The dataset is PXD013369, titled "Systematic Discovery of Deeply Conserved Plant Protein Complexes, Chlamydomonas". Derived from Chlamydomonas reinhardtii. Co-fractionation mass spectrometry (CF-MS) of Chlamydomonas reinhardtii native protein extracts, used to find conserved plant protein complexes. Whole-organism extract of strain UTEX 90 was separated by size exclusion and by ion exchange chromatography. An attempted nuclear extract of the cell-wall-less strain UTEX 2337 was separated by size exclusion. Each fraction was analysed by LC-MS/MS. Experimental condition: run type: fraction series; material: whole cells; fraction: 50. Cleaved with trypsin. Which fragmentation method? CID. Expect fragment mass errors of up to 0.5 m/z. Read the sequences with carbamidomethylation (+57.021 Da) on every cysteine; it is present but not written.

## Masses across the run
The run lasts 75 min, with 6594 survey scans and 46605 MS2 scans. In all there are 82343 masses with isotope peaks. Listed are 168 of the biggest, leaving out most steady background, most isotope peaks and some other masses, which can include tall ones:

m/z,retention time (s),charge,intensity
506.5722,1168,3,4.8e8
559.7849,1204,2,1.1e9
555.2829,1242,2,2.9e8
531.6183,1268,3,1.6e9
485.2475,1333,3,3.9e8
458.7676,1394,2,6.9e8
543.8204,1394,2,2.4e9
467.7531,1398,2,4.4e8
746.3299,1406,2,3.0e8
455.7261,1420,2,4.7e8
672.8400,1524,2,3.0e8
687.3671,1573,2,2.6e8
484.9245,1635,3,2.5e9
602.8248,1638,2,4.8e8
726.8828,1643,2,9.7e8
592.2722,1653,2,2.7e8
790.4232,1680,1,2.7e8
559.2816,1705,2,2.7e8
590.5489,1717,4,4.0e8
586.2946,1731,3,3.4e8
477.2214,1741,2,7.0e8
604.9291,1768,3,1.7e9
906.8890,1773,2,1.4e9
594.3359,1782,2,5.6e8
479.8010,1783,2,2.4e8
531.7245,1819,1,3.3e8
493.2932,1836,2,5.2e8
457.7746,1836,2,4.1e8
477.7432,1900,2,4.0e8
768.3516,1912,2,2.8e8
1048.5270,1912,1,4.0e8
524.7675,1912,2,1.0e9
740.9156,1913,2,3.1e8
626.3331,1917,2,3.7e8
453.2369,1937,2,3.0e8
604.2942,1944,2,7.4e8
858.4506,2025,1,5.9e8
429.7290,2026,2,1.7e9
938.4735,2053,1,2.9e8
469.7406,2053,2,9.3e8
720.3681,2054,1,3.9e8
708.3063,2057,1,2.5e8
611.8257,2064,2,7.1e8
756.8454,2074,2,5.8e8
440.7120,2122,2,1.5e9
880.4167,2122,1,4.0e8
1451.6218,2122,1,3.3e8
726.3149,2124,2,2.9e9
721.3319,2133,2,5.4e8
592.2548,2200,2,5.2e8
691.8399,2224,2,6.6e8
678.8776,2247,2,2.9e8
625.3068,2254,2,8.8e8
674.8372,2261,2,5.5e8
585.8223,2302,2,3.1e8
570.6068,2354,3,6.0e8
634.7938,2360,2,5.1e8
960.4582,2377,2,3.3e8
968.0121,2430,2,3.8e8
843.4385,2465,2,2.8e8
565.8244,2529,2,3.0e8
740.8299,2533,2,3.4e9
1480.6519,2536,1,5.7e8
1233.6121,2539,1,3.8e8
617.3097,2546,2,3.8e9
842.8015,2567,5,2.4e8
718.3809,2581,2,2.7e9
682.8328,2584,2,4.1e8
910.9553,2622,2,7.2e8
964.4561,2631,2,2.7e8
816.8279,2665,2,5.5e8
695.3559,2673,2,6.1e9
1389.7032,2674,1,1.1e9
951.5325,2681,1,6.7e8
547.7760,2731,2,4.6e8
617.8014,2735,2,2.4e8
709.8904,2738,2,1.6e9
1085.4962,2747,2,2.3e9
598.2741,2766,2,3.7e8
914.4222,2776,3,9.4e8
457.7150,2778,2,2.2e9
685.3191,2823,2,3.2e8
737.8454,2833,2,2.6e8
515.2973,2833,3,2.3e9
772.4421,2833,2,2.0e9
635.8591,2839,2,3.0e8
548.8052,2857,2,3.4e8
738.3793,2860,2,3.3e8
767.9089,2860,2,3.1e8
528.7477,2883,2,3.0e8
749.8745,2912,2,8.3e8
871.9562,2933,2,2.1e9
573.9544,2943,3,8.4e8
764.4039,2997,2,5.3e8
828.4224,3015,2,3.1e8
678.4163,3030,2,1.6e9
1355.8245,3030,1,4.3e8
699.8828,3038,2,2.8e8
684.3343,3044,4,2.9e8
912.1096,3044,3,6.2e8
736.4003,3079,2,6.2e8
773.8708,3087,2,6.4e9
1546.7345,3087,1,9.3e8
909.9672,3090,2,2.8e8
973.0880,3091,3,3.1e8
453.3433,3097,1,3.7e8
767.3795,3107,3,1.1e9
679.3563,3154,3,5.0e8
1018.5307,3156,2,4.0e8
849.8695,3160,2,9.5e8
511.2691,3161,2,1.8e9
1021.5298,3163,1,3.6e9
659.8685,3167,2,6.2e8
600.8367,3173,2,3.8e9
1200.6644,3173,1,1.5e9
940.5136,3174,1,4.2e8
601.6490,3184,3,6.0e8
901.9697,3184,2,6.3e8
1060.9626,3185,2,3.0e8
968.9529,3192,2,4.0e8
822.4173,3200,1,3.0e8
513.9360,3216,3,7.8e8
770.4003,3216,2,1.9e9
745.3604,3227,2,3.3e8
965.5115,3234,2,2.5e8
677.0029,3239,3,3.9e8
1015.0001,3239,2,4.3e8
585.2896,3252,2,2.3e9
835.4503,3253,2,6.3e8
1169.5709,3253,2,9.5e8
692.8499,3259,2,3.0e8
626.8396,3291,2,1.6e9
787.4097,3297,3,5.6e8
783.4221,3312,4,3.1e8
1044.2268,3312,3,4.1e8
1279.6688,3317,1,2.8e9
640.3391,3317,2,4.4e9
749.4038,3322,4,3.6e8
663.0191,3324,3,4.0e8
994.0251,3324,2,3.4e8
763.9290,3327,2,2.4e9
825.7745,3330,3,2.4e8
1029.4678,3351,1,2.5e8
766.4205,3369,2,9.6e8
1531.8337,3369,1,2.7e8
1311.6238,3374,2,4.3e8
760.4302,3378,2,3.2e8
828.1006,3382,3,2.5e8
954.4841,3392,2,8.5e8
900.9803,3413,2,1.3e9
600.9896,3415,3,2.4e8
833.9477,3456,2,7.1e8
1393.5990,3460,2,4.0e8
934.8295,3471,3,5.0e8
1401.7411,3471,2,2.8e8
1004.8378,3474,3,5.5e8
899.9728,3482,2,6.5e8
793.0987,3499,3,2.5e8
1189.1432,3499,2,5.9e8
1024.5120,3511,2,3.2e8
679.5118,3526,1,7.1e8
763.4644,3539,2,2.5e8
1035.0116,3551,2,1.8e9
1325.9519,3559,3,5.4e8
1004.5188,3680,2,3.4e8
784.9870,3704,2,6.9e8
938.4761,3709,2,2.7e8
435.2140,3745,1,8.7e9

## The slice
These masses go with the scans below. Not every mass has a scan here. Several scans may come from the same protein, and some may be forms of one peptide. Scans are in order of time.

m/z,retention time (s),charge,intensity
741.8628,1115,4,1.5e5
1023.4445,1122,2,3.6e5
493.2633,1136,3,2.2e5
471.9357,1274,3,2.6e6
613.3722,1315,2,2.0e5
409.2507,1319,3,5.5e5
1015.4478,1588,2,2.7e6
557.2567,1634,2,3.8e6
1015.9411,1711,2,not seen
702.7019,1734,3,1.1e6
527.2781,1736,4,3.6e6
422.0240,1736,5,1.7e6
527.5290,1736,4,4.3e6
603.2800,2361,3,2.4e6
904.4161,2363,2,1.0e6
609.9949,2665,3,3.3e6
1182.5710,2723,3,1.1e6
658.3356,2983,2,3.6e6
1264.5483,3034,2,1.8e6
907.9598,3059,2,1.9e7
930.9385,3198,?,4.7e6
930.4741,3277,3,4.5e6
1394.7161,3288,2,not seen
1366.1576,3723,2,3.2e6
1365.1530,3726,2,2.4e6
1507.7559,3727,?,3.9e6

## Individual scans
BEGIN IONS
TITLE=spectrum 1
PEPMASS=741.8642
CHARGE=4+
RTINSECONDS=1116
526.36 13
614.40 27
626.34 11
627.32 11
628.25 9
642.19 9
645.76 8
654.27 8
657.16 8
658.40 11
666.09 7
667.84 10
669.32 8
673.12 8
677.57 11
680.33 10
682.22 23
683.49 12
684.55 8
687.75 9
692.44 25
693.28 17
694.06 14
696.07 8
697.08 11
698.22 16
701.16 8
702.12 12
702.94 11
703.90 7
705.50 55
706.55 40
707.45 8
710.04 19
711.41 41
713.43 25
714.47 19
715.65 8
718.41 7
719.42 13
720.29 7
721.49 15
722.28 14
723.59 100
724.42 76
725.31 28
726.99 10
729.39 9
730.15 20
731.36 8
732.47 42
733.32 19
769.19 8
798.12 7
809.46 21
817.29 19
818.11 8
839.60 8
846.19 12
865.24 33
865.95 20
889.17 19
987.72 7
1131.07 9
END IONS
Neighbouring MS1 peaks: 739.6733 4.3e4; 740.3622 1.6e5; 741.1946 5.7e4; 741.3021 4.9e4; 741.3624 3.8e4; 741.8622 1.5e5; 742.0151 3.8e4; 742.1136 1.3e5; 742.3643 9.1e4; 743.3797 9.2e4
Likeliest peptide: AAGTAGSGSGSGSGSAALSSRPAGAASGAPAPHAGR (fairly confident, 90%)
Ions assigned: 642.19 -> b9-H2O+; 654.27 -> y22+++; 705.50 -> y7+; 798.12 -> y28+++; 809.46 -> y18++; 839.60 -> b21++; 865.24 -> y31+++; 865.95 -> y19++; 987.72 -> b25++

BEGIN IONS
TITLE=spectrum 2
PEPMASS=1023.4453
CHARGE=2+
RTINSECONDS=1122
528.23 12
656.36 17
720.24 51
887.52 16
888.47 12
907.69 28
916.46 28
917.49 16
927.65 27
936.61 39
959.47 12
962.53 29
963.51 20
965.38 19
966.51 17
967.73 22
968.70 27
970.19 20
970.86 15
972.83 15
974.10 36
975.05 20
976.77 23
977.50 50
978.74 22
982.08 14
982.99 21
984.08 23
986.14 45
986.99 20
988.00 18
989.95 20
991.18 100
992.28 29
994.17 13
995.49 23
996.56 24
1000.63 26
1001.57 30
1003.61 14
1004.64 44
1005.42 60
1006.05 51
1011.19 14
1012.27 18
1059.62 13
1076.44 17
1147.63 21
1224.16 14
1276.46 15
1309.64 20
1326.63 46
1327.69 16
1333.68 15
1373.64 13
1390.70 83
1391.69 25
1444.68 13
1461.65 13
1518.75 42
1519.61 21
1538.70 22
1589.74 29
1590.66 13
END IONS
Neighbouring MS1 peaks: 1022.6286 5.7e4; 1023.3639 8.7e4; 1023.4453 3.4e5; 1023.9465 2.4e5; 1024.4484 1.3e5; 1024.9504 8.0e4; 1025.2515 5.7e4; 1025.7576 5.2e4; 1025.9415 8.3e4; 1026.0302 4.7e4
Likeliest peptide: VDGGQAGAGGEANGGKPDGM[+15.9949]EVG (confident, 99%)
Ions assigned: 528.23 -> b6+; 656.36 -> b8+; 720.24 -> y7+; 916.46 -> y21++; 936.61 -> b21++; 962.53 -> y10+; 963.51 -> y10+ isotope; 974.10 -> y22++; 986.14 -> b22++; 1076.44 -> y11+; 1147.63 -> y12+; 1276.46 -> y13+; 1309.64 -> b16-NH3+; 1326.63 -> b16+; 1327.69 -> b16+ isotope; 1333.68 -> y14+; 1373.64 -> y15-NH3+; 1390.70 -> y15+; 1391.69 -> y15+ isotope; 1444.68 -> y16-NH3+; 1461.65 -> y16+; 1518.75 -> y17+; 1519.61 -> y17+ isotope; 1538.70 -> b18+; 1589.74 -> y18+; 1590.66 -> y18+ isotope

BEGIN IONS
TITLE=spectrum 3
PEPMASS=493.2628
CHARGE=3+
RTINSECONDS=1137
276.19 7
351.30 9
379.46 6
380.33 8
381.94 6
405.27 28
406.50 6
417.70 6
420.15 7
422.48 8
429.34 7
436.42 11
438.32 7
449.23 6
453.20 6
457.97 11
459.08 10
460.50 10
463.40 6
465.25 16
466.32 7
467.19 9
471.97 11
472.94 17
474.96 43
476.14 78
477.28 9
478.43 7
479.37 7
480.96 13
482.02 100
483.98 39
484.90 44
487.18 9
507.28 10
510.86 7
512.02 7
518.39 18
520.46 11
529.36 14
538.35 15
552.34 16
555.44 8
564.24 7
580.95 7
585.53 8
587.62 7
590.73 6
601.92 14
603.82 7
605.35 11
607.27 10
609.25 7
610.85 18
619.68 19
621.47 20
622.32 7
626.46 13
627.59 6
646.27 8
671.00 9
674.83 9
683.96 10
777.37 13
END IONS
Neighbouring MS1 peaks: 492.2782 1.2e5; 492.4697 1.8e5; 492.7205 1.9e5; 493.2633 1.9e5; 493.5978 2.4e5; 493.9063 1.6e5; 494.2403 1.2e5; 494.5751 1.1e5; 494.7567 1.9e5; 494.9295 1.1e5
Likeliest peptide: HVVEVHGLTTETR (confident, 99%)
Ions assigned: 276.19 -> y2+; 351.30 -> b6++; 405.27 -> y3+; 436.42 -> b8++; 457.97 -> y8++; 465.25 -> b4+; 466.32 -> b4+ isotope; 507.28 -> y9++; 564.24 -> b5+; 601.92 -> b11++; 607.27 -> y5+; 621.47 -> y11++; 671.00 -> y12++; 777.37 -> y7+

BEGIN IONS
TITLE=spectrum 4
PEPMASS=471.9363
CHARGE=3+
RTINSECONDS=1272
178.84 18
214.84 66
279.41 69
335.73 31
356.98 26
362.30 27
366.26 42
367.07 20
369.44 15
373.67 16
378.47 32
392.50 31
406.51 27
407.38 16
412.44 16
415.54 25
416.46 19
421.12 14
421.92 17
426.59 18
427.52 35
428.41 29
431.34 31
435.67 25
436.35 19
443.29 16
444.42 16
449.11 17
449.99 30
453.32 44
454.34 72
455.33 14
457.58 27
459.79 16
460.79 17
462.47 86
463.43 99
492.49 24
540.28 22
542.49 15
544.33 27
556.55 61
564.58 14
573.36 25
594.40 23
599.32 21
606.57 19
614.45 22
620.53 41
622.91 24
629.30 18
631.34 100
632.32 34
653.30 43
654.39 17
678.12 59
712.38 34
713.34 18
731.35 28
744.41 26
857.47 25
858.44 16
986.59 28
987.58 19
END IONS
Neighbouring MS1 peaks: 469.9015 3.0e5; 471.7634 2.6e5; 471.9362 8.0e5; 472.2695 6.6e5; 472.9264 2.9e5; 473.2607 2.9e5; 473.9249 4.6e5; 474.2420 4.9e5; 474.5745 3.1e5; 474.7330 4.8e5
Likeliest peptide: RRDELISLQQR (confident, 99%)
Ions assigned: 214.84 -> b3++; 279.41 -> b4++; 335.73 -> b5++; 392.50 -> b6++; 431.34 -> y3+; 435.67 -> b7++; 492.49 -> b8++; 540.28 -> b4-NH3+; 544.33 -> y4+; 556.55 -> b9++; 620.53 -> b10++; 629.30 -> y10++; 631.34 -> y5+; 632.32 -> y5+ isotope; 744.41 -> y6+; 857.47 -> y7+; 858.44 -> y7+ isotope; 986.59 -> y8+; 987.58 -> y8+ isotope

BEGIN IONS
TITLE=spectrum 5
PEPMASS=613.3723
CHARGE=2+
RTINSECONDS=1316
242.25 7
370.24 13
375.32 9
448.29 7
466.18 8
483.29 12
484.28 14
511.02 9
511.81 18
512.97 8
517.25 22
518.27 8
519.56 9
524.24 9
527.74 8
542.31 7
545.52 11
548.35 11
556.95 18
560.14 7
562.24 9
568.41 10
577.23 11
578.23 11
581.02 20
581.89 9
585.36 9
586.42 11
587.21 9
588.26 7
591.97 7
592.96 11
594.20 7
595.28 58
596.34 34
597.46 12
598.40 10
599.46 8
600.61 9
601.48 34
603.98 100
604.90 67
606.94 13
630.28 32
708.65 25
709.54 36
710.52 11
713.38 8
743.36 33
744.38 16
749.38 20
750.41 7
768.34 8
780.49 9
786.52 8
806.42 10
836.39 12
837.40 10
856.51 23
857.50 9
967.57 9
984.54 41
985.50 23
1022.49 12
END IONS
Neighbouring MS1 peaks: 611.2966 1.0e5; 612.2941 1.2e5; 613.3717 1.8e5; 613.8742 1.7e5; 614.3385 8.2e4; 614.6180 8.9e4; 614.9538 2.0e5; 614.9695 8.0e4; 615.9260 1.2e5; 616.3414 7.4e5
Likeliest peptide: LKQLLLNNNR (confident, 99%)
Ions assigned: 242.25 -> b2+; 370.24 -> b3+; 466.18 -> b4-NH3+; 483.29 -> b4+; 517.25 -> y4+; 518.27 -> y4+ isotope; 556.95 -> y9++; 568.41 -> a5+; 603.98 -> parent-H2O++; 630.28 -> y5+; 709.54 -> b6+; 710.52 -> b6+ isotope; 743.36 -> y6+; 744.38 -> y6+ isotope; 806.42 -> b7-NH3+; 856.51 -> y7+; 857.50 -> y7+ isotope; 984.54 -> y8+; 985.50 -> y8+ isotope

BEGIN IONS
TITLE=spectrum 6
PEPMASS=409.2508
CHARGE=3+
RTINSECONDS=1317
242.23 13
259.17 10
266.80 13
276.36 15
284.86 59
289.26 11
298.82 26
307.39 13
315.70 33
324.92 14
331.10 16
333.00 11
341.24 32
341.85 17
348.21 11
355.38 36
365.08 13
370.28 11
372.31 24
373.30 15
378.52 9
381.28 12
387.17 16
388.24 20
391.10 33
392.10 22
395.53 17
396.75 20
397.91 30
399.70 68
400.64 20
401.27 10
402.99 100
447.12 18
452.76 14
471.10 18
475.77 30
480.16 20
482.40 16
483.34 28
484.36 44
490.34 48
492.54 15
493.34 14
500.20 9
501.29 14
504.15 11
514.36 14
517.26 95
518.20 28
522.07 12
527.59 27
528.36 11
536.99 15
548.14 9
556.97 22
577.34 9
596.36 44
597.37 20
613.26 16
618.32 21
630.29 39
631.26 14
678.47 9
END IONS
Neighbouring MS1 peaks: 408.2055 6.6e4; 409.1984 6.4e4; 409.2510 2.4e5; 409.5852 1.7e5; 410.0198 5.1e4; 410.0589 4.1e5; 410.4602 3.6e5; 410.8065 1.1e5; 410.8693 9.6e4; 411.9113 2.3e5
Same neutral mass as scan 5, in a different charge state and at about the same time. The peaks in common include that scan's b3+, b4+, y4+, y5+ and y9++.
Likeliest peptide: LKQLLLNNNR (confident, 99%)
Ions assigned: 242.23 -> b2+ or b4++; 298.82 -> b5++; 315.70 -> y5++; 355.38 -> b6++; 370.28 -> b3+; 372.31 -> y6++; 483.34 -> b4+; 500.20 -> y4-NH3+; 517.26 -> y4+; 518.20 -> y4+ isotope; 556.97 -> y9++; 596.36 -> b5+; 597.37 -> b5+ isotope; 630.29 -> y5+; 631.26 -> y5+ isotope

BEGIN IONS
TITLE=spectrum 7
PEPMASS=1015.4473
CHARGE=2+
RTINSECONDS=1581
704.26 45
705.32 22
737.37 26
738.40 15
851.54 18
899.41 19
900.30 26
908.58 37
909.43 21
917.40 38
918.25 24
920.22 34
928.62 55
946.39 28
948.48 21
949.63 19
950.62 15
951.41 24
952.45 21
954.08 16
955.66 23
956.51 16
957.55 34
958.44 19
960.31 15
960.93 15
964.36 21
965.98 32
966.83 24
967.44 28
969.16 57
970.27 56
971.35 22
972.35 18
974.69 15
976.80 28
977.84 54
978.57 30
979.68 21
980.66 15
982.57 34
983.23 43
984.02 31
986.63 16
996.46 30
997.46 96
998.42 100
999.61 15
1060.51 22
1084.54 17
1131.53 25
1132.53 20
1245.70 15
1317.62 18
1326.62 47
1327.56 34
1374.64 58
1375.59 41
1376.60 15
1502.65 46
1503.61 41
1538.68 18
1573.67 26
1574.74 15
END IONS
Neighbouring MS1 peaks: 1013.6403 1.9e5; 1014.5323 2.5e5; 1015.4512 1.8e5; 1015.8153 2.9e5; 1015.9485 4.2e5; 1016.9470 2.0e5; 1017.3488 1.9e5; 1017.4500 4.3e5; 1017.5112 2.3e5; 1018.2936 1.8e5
Against scan 2, the neutral mass is about 16.00 Da lighter. Shared peaks include scan 2's b16+ and b18+. Moved by the same mass, divided by the ion's charge: scan 2's b21++ to 928.62, y7+ to 704.26, y10+ to 946.39, y11+ to 1060.51, y12+ to 1131.53.
Likeliest peptide: VDGGQAGAGGEANGGKPDGMEVG (confident, 99%)
Ions assigned: 704.26 -> y7+; 705.32 -> y7+ isotope; 851.54 -> y19++; 899.41 -> b11+; 908.58 -> y21++; 928.62 -> b21++; 946.39 -> y10+; 965.98 -> y22++; 1060.51 -> y11+; 1084.54 -> b13+; 1131.53 -> y12+; 1132.53 -> y12+ isotope; 1317.62 -> y14+; 1326.62 -> b16+; 1327.56 -> b16+ isotope; 1374.64 -> y15+; 1375.59 -> y15+ isotope; 1502.65 -> y17+; 1503.61 -> y17+ isotope; 1538.68 -> b18+; 1573.67 -> y18+; 1574.74 -> y18+ isotope

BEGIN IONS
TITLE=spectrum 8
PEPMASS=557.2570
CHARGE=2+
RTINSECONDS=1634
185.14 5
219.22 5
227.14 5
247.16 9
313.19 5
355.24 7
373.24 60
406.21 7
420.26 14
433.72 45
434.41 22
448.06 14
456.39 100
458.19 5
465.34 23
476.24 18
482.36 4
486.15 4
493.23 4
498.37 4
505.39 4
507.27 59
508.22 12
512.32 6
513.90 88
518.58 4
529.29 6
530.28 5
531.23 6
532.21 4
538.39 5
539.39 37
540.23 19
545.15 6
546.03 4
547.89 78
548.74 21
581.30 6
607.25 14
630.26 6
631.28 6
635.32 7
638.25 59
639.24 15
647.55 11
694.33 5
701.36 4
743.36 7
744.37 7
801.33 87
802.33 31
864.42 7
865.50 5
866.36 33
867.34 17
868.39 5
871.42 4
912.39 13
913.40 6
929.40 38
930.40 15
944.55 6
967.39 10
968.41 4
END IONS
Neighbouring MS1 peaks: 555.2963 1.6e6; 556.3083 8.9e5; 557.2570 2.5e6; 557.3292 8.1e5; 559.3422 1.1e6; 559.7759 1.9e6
Likeliest peptide: SPQYMSCIK (confident, 99%)
Ions assigned: 185.14 -> b2+; 313.19 -> b3+; 420.26 -> y3+; 458.19 -> b4-H2O+; 465.34 -> y7++; 476.24 -> b4+; 507.27 -> y4+; 508.22 -> y4+ isotope; 513.90 -> y8++; 547.89 -> parent-H2O++; 607.25 -> b5+; 638.25 -> y5+; 639.24 -> y5+ isotope; 694.33 -> b6+; 801.33 -> y6+; 802.33 -> y6+ isotope; 912.39 -> y7-NH3+; 913.40 -> y7-NH3+ isotope; 929.40 -> y7+; 930.40 -> y7+ isotope; 967.39 -> b8+; 968.41 -> b8+ isotope

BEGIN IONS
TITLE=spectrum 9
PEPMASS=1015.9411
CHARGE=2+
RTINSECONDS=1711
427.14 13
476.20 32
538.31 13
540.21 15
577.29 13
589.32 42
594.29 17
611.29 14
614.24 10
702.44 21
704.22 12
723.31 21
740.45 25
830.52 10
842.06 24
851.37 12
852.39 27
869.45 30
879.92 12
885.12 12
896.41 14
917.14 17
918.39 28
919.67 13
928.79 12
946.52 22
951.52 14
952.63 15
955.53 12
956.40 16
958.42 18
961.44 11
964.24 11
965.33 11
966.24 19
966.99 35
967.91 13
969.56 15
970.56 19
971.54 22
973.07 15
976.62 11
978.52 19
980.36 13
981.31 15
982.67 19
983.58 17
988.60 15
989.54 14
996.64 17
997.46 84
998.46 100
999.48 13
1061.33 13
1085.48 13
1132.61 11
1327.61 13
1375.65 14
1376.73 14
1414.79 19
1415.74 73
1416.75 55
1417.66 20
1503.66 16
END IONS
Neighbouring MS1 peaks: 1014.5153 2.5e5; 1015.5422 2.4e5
Compared with scan 2, this peptide measures about 15.01 Da lighter. Shifted by that mass: that scan's y11+ to 1061.33, y12+ to 1132.61, y15+ to 1375.65, y17+ to 1503.66.
Likeliest peptide: VDGGQAGAGGEAN[+0.9840]GGKPDGMEVG (fairly confident, 90%)
Ions assigned: 589.32 -> y6-H2O+; 704.22 -> y7+; 946.52 -> y10+; 970.56 -> b12+; 1061.33 -> y11+; 1085.48 -> b13+; 1132.61 -> y12+; 1327.61 -> b16+; 1375.65 -> y15+; 1376.73 -> y15+ isotope; 1503.66 -> y17+

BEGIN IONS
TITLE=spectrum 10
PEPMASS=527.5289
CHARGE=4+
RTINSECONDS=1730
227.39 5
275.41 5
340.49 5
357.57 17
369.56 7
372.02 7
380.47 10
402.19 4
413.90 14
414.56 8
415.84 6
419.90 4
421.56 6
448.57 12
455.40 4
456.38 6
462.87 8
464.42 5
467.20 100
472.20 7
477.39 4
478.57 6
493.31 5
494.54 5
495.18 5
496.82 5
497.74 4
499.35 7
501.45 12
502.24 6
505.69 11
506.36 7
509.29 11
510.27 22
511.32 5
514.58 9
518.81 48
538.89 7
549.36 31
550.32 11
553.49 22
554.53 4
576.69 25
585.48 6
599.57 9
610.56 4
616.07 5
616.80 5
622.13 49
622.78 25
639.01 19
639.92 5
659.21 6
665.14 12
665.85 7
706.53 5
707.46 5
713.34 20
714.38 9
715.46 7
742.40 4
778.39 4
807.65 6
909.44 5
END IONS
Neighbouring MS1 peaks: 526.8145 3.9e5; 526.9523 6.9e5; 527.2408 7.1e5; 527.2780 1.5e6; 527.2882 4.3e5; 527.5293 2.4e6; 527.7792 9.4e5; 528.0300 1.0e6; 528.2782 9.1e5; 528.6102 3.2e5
Likeliest peptide: LEHLSLHGNPVMTKPNYR with an M+1 precursor (confident, 99%)
Ions assigned: 493.31 -> b4+; 501.45 -> b9++; 549.36 -> y4+; 550.32 -> y4+ isotope; 553.49 -> y9++; 576.69 -> y15+++; 599.57 -> b11++; 610.56 -> y10++; 622.13 -> y16+++; 639.01 -> y11++; 665.14 -> b12++ or y17+++; 778.39 -> y6+; 807.65 -> y14++; 909.44 -> y7+

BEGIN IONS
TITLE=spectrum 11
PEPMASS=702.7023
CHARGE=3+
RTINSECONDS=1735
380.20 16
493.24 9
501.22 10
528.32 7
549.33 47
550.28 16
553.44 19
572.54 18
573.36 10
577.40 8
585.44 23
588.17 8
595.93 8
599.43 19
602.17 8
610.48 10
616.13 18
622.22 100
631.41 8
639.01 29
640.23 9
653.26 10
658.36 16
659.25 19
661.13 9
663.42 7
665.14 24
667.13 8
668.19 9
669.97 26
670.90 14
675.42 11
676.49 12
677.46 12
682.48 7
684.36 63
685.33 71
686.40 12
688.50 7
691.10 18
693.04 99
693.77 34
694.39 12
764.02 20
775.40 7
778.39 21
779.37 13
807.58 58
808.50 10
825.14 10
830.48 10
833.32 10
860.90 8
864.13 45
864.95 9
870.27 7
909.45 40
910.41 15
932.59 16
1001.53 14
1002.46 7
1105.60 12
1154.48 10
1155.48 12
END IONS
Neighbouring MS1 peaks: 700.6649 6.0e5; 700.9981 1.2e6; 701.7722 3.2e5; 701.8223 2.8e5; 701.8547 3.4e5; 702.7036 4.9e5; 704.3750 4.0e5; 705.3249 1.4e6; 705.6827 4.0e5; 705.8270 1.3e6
Likeliest peptide: LEHLSLHGNPVMTKPNYR (confident, 99%)
Ions assigned: 380.20 -> b3+; 493.24 -> b4+; 501.22 -> b9++; 549.33 -> y4+; 550.28 -> y4+ isotope; 553.44 -> y9++; 599.43 -> b11++; 610.48 -> y10++; 622.22 -> y16+++; 639.01 -> y11++; 665.14 -> b12++ or y17+++; 675.42 -> b6-H2O+; 764.02 -> y13++; 778.39 -> y6+; 807.58 -> y14++; 830.48 -> b7+; 864.13 -> y15++; 909.45 -> y7+; 910.41 -> y7+ isotope; 932.59 -> y16++; 1001.53 -> b9+; 1002.46 -> b9+ isotope; 1105.60 -> y9+

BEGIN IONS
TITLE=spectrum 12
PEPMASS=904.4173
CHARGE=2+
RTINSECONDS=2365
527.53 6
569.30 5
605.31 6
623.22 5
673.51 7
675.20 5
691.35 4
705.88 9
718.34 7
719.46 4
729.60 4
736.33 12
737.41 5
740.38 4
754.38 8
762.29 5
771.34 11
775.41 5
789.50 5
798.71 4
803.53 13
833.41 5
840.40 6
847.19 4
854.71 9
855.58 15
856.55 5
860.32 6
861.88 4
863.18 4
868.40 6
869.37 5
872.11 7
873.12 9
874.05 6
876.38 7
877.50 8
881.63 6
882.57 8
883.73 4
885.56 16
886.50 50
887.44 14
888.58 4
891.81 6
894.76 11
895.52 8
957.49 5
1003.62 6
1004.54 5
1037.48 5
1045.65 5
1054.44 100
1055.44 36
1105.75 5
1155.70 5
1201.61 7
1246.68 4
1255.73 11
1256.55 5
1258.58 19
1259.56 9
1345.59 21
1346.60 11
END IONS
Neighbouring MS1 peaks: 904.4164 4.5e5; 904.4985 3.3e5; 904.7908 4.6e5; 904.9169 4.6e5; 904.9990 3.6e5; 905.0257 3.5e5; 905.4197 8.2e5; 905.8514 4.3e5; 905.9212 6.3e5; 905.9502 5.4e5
Likeliest peptide: TTFISGFPGESDEQHR (confident, 99%)
Ions assigned: 569.30 -> y4+; 736.33 -> b7-H2O+; 737.41 -> b7-H2O+ isotope; 754.38 -> b7+; 771.34 -> y6+; 803.53 -> y14++; 833.41 -> b8-H2O+; 957.49 -> y8+; 1054.44 -> y9+; 1055.44 -> y9+ isotope; 1201.61 -> y10+; 1258.58 -> y11+; 1259.56 -> y11+ isotope; 1345.59 -> y12+; 1346.60 -> y12+ isotope

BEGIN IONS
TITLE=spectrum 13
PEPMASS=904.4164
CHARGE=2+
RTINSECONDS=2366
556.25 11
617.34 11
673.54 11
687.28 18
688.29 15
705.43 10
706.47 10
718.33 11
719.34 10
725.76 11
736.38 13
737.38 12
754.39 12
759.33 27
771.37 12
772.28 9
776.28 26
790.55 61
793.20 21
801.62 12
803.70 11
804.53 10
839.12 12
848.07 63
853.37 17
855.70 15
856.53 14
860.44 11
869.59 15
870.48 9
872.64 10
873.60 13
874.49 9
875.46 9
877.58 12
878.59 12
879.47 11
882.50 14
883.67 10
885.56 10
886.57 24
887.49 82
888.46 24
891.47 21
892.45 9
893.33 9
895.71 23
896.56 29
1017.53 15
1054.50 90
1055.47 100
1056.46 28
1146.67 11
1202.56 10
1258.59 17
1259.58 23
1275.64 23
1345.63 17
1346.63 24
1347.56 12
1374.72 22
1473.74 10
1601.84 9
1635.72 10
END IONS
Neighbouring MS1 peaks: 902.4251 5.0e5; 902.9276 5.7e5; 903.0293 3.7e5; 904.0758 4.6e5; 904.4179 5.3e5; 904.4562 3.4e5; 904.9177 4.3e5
The same precursor as scan 12 and at about the same time. Recurring here: that scan's b7+, y6+, y9+, y11+ and y12+.
Likeliest peptide: TTFISGFPGESDEQHR (fairly confident, 90%)
Ions assigned: 673.54 -> y12++; 736.38 -> b7-H2O+; 754.39 -> b7+; 771.37 -> y6+; 882.50 -> y7-H2O+; 895.71 -> parent-H2O++; 1054.50 -> y9+; 1258.59 -> y11+; 1345.63 -> y12+

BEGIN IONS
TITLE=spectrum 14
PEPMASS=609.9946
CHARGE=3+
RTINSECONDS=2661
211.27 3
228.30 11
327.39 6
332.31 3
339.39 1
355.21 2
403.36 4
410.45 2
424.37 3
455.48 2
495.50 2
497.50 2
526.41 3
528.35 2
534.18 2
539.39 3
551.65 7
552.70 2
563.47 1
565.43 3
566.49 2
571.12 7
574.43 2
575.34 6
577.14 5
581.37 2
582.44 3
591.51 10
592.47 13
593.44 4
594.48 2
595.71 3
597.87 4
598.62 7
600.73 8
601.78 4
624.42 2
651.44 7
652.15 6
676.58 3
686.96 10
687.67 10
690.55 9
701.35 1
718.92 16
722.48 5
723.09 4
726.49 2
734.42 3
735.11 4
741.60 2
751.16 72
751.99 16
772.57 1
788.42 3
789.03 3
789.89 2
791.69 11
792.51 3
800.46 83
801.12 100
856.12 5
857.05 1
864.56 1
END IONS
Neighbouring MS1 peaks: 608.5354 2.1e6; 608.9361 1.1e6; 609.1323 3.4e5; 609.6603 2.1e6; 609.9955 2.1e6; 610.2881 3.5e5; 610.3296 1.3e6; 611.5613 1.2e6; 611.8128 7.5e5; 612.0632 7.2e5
Likeliest peptide: VQVGAATVPFRPEWNR with an M+1 precursor (confident, 99%)
Ions assigned: 228.30 -> b2+ or b5++; 327.39 -> b3+; 526.41 -> b6+; 651.44 -> y10++; 686.96 -> y11++; 722.48 -> y12++; 751.16 -> y13++; 791.69 -> y14-H2O++; 800.46 -> y14++

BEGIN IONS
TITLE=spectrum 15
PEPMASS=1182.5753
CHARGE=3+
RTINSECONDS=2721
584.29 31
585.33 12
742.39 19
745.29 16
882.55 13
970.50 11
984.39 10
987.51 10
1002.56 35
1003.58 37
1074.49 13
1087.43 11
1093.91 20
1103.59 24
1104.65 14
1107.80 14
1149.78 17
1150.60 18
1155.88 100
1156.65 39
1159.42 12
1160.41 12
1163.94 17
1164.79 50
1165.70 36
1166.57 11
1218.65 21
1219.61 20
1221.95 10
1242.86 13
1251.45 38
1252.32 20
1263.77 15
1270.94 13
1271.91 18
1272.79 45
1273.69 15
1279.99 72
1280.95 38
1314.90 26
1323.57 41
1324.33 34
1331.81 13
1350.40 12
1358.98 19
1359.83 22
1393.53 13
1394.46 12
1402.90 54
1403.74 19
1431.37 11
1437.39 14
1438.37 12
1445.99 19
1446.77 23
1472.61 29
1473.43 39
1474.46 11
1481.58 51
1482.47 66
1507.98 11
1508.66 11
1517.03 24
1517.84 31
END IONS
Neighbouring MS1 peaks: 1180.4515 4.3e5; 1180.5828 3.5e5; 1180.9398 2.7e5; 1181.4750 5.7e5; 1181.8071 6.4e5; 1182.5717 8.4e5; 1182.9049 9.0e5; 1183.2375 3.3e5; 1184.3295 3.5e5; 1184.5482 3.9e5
Likeliest peptide: AVAATVAASSASGPSGSSHGPSFSAALDTPYGTPGPASR with an M+1 precursor (fairly confident, 90%)
Ions assigned: 584.29 -> y6+ or b7+; 742.39 -> y8+ or b9+; 882.55 -> b11-H2O+ or y28+++; 987.51 -> b12+; 1002.56 -> y10+; 1087.43 -> y22++; 1103.59 -> y11+; 1104.65 -> y11+ isotope; 1107.80 -> b26++; 1159.42 -> y24++; 1218.65 -> y12+; 1219.61 -> y12+ isotope; 1221.95 -> b28++; 1251.45 -> y26++; 1279.99 -> y27++; 1323.57 -> y28++; 1331.81 -> y13+; 1358.98 -> y29++; 1445.99 -> y31++; 1481.58 -> b33++ or y32++; 1517.03 -> y33++

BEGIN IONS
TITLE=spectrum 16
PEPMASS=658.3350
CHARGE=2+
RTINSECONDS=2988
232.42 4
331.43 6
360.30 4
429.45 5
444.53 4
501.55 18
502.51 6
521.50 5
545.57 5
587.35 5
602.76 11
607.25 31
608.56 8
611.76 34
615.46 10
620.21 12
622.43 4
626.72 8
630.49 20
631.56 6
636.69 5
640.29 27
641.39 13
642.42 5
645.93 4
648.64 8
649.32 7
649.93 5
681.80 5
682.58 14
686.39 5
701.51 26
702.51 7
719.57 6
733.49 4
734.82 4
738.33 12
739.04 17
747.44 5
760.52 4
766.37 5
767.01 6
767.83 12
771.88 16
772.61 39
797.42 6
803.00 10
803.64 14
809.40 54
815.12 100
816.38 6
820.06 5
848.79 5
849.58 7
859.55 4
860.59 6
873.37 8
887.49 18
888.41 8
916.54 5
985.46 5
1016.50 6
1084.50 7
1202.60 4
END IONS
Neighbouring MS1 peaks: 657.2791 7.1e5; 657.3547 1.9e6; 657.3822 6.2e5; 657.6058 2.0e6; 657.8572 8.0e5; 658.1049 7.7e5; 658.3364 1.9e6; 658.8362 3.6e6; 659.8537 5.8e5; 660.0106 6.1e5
Likeliest peptide: IGEEWAEGLVGR (confident, 99%)
Ions assigned: 232.42 -> y2+; 331.43 -> y3+; 429.45 -> b4+; 501.55 -> y5+; 502.51 -> y5+ isotope; 587.35 -> a5+; 615.46 -> b5+; 630.49 -> y6+; 631.56 -> y6+ isotope; 686.39 -> b6+; 701.51 -> y7+; 702.51 -> y7+ isotope; 797.42 -> b7-H2O+; 887.49 -> y8+; 888.41 -> y8+ isotope; 985.46 -> b9+; 1016.50 -> y9+; 1084.50 -> b10+; 1202.60 -> y11+

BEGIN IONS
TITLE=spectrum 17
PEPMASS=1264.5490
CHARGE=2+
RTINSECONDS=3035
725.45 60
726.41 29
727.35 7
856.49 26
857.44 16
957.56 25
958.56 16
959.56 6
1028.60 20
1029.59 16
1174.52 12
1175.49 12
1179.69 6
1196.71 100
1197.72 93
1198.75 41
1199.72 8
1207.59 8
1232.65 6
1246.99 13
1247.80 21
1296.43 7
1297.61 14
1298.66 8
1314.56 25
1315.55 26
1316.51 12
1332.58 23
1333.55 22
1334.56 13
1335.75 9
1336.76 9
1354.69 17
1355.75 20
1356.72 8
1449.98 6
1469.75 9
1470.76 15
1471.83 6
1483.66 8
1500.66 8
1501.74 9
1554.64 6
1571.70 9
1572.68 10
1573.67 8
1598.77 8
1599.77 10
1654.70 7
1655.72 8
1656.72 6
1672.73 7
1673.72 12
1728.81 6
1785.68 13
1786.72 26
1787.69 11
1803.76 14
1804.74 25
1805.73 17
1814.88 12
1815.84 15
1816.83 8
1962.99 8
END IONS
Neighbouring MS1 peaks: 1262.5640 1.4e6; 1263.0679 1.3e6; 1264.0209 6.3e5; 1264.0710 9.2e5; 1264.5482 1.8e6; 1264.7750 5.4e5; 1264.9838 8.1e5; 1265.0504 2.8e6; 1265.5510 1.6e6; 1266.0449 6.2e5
Likeliest peptide: MGCFAFSEEDGTPAATMPEQVPR (confident, 99%)
Ions assigned: 725.45 -> y6+; 726.41 -> y6+ isotope; 856.49 -> y7+; 857.44 -> y7+ isotope; 957.56 -> y8+; 958.56 -> y8+ isotope; 1028.60 -> y9+; 1029.59 -> y9+ isotope; 1174.52 -> b10+; 1179.69 -> y11-NH3+; 1196.71 -> y11+; 1197.72 -> y11+ isotope; 1297.61 -> y12+; 1298.66 -> y12+ isotope; 1314.56 -> b12-H2O+; 1332.58 -> b12+; 1333.55 -> b12+ isotope; 1336.76 -> y13-H2O+; 1354.69 -> y13+; 1469.75 -> y14+; 1500.66 -> b14+; 1554.64 -> b15-NH3+; 1571.70 -> b15+; 1572.68 -> b15+ isotope; 1598.77 -> y15+; 1654.70 -> b16-H2O+; 1672.73 -> b16+; 1785.68 -> b17-H2O+; 1803.76 -> b17+; 1814.88 -> y17+; 1815.84 -> y17+ isotope

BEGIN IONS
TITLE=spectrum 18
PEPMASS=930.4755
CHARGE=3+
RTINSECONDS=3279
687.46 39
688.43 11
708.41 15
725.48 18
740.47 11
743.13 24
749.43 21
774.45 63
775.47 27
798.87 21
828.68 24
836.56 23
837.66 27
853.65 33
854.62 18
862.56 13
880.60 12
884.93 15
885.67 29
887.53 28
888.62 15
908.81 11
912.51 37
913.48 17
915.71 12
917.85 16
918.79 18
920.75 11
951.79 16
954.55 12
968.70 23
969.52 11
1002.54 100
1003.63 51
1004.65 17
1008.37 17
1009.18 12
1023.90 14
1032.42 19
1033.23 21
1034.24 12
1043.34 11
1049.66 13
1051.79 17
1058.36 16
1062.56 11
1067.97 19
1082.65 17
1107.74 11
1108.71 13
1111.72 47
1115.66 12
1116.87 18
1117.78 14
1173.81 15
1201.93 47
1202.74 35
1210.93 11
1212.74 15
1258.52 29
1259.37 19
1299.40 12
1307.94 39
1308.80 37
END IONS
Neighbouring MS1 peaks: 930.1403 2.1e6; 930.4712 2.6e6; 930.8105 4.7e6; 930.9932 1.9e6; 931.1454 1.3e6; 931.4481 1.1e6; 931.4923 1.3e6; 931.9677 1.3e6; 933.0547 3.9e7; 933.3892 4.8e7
Likeliest peptide: IAAIENLGATQNQFDSIDLSDNAIVR with an M+1 precursor (leaning, 80%) / IAAIENLGATQN[+0.9840]QFDSIDLSDNAIVR (doubtful, 5%)
Deamidation and a 13C precursor both add about 1 Da.
Ions assigned (top candidate): 687.46 -> y6+; 688.43 -> y6+ isotope; 708.41 -> b7-NH3+; 725.48 -> b7+; 774.45 -> y7+; 775.47 -> y7+ isotope; 837.66 -> b16++; 853.65 -> b9+ or y15++; 887.53 -> y8+; 888.62 -> y8+ isotope; 951.79 -> b18++; 954.55 -> b10+; 968.70 -> y17++; 1002.54 -> y9+; 1003.63 -> y9+ isotope; 1051.79 -> b20++; 1082.65 -> b11+; 1115.66 -> y10+; 1201.93 -> b23++; 1210.93 -> y22++; 1307.94 -> b25++

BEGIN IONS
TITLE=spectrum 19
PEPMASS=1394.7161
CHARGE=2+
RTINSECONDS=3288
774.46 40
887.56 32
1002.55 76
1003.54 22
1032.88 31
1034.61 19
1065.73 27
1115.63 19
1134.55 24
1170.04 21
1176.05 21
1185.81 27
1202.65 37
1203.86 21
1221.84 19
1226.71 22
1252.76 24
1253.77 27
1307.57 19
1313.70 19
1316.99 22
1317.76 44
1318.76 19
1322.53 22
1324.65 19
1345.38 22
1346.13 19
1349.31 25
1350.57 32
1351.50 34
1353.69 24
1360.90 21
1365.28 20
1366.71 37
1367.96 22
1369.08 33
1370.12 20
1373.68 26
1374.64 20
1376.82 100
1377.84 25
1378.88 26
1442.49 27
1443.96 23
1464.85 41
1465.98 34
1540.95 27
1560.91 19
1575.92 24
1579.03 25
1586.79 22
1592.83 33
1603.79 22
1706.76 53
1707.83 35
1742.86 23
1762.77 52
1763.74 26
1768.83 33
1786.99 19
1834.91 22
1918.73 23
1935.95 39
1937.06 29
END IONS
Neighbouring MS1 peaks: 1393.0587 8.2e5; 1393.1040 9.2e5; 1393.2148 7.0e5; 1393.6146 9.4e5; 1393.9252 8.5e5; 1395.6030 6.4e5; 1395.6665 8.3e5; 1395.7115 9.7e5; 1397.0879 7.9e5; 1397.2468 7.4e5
Likeliest peptide: IAAIENLGATQNQFDSIDLSDNAIVR (confident, 99%)
Ions assigned: 774.46 -> y7+; 887.56 -> y8+; 1002.55 -> y9+; 1003.54 -> y9+ isotope; 1032.88 -> y19++; 1065.73 -> b11-NH3+; 1115.63 -> y10+; 1202.65 -> y11+; 1317.76 -> y12+; 1318.76 -> y12+ isotope; 1324.65 -> b13+; 1464.85 -> y13+; 1465.98 -> y13+ isotope; 1586.79 -> b15+; 1592.83 -> y14+; 1706.76 -> y15+; 1707.83 -> y15+ isotope; 1786.99 -> b17+; 1834.91 -> y16+; 1935.95 -> y17+; 1937.06 -> y17+ isotope

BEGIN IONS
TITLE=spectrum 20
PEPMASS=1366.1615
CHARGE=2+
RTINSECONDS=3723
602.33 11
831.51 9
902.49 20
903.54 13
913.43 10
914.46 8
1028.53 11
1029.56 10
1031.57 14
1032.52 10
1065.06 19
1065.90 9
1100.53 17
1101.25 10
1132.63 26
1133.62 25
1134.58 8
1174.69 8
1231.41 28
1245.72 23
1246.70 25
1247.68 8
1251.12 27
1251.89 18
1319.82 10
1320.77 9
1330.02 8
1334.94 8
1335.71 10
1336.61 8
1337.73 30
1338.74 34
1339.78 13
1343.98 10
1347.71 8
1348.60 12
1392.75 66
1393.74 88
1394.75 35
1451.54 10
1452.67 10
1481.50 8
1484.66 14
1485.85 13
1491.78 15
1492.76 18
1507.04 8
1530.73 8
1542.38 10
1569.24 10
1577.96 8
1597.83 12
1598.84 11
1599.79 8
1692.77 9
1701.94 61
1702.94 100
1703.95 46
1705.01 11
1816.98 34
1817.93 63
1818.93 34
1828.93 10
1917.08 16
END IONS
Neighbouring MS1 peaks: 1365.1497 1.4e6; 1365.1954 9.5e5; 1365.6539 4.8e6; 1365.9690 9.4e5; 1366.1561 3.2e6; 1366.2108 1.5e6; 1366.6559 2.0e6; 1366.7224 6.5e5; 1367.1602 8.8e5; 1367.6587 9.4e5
Likeliest peptide: TQWDAPDVDPLVFLTEAEDESVPR with an M+2 precursor (fairly confident, 90%)
Ions assigned: 602.33 -> b5+; 831.51 -> y7+; 902.49 -> y8+; 903.54 -> y8+ isotope; 913.43 -> b8+; 1028.53 -> b9+; 1031.57 -> y9+; 1032.52 -> y9+ isotope; 1132.63 -> y10+; 1245.72 -> y11+; 1337.73 -> b12+; 1392.75 -> y12+; 1484.66 -> b13+; 1485.85 -> b13+ isotope; 1491.78 -> y13+; 1597.83 -> b14+; 1598.84 -> b14+ isotope; 1701.94 -> y15+; 1816.98 -> y16+

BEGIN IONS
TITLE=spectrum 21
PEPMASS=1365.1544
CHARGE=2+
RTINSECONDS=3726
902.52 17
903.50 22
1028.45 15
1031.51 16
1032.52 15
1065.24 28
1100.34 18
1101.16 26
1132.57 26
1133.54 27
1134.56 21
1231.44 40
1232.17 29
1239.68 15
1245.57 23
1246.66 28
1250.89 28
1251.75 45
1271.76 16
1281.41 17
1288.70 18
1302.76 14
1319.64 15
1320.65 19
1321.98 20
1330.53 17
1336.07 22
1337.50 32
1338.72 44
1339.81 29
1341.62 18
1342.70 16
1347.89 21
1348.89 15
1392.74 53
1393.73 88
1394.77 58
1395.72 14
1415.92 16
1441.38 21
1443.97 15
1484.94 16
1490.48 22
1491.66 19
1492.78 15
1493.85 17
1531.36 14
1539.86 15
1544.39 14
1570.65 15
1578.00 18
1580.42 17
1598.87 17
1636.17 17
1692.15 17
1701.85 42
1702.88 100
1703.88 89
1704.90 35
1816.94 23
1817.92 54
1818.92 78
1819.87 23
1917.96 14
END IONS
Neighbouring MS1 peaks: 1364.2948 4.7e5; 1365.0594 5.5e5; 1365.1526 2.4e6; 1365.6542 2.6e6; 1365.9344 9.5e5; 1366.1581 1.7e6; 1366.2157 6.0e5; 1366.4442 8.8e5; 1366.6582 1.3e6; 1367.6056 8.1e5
Likeliest peptide: TQWDAPDVDPLVFLTEAEDESVPR (fairly confident, 90%)
Ions assigned: 902.52 -> y8+; 1028.45 -> b9+; 1031.51 -> y9+; 1100.34 -> y20++; 1132.57 -> y10+; 1245.57 -> y11+; 1250.89 -> y22++; 1319.64 -> b12-H2O+; 1320.65 -> b12-NH3+; 1337.50 -> b12+; 1392.74 -> y12+; 1701.85 -> y15+; 1816.94 -> y16+

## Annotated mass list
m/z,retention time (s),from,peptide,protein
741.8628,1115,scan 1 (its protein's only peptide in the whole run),AAGTAGSGSGSGSGSAALSSRPAGAASGAPAPHAGR,Gamma-tubulin complex component (A0A2K3D4D4) (rests on one peptide)
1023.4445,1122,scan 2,VDGGQAGAGGEANGGKPDGM[+15.9949]EVG,U2A'/phosphoprotein 32 family A C-terminal domain-containing protein (A0A2K3CV63)
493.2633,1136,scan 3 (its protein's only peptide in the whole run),HVVEVHGLTTETR,Uncharacterized protein (A0A2K3DGL7) (rests on one peptide)
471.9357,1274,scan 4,RRDELISLQQR,Uncharacterized protein (A0A2K3DNZ6)
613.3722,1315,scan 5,LKQLLLNNNR,U2A'/phosphoprotein 32 family A C-terminal domain-containing protein (A0A2K3CV63)
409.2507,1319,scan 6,LKQLLLNNNR,U2A'/phosphoprotein 32 family A C-terminal domain-containing protein (A0A2K3CV63)
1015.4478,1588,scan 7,VDGGQAGAGGEANGGKPDGMEVG,U2A'/phosphoprotein 32 family A C-terminal domain-containing protein (A0A2K3CV63)
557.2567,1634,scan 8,SPQYMSCIK,U2A'/phosphoprotein 32 family A C-terminal domain-containing protein (A0A2K3CV63)
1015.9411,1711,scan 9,VDGGQAGAGGEAN[+0.9840]GGKPDGMEVG,U2A'/phosphoprotein 32 family A C-terminal domain-containing protein (A0A2K3CV63)
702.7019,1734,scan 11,LEHLSLHGNPVMTKPNYR,U2A'/phosphoprotein 32 family A C-terminal domain-containing protein (A0A2K3CV63)
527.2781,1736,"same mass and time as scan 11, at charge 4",LEHLSLHGNPVMTKPNYR,U2A'/phosphoprotein 32 family A C-terminal domain-containing protein (A0A2K3CV63)
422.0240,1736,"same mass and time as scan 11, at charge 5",LEHLSLHGNPVMTKPNYR,U2A'/phosphoprotein 32 family A C-terminal domain-containing protein (A0A2K3CV63)
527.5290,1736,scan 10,LEHLSLHGNPVMTKPNYR with an M+1 precursor,U2A'/phosphoprotein 32 family A C-terminal domain-containing protein (A0A2K3CV63)
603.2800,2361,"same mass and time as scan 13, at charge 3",TTFISGFPGESDEQHR,Uncharacterized protein (A0A2K3DNZ6)
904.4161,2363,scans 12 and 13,TTFISGFPGESDEQHR,Uncharacterized protein (A0A2K3DNZ6)
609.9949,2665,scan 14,VQVGAATVPFRPEWNR with an M+1 precursor,Uncharacterized protein (A0A2K3DNZ6)
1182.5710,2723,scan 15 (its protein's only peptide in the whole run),AVAATVAASSASGPSGSSHGPSFSAALDTPYGTPGPASR with an M+1 precursor,Gamma-tubulin complex component (A0A2K3D4D4) (rests on one peptide)
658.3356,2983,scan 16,IGEEWAEGLVGR,Uncharacterized protein (A0A2K3DNZ6)
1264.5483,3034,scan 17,MGCFAFSEEDGTPAATMPEQVPR,Uncharacterized protein (A0A2K3DNZ6)
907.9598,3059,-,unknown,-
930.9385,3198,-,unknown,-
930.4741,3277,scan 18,IAAIENLGATQNQFDSIDLSDNAIVR with an M+1 precursor (uncertain),U2A'/phosphoprotein 32 family A C-terminal domain-containing protein (A0A2K3CV63)
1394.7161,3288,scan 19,IAAIENLGATQNQFDSIDLSDNAIVR,U2A'/phosphoprotein 32 family A C-terminal domain-containing protein (A0A2K3CV63)
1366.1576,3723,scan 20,TQWDAPDVDPLVFLTEAEDESVPR with an M+2 precursor,Uncharacterized protein (A0A2K3DNZ6)
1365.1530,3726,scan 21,TQWDAPDVDPLVFLTEAEDESVPR,Uncharacterized protein (A0A2K3DNZ6)
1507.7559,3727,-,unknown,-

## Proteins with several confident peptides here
- Scans 1 and 15: 2 peptides of Gamma-tubulin complex component (CHLRE_12g525500v5, A0A2K3D4D4). These scans cover residues 105-140 and 771-809 of its 1136 residues.
- Scans 2, 5, 6, 7, 8, 9, 10, 11, 18 and 19: 5 peptides of U2A'/phosphoprotein 32 family A C-terminal domain-containing protein (CHLRE_16g679600v5, A0A2K3CV63). These scans cover residues 26-34, 45-70, 80-89, 129-146 and 273-295 of its 295 residues.
- Scans 4, 12, 13, 14, 16, 17, 20 and 21: 6 peptides of Uncharacterized protein (CHLRE_06g278142v5, A0A2K3DNZ6). These scans cover residues 202-217, 378-393, 407-429, 435-457 and 476-499 of its 524 residues.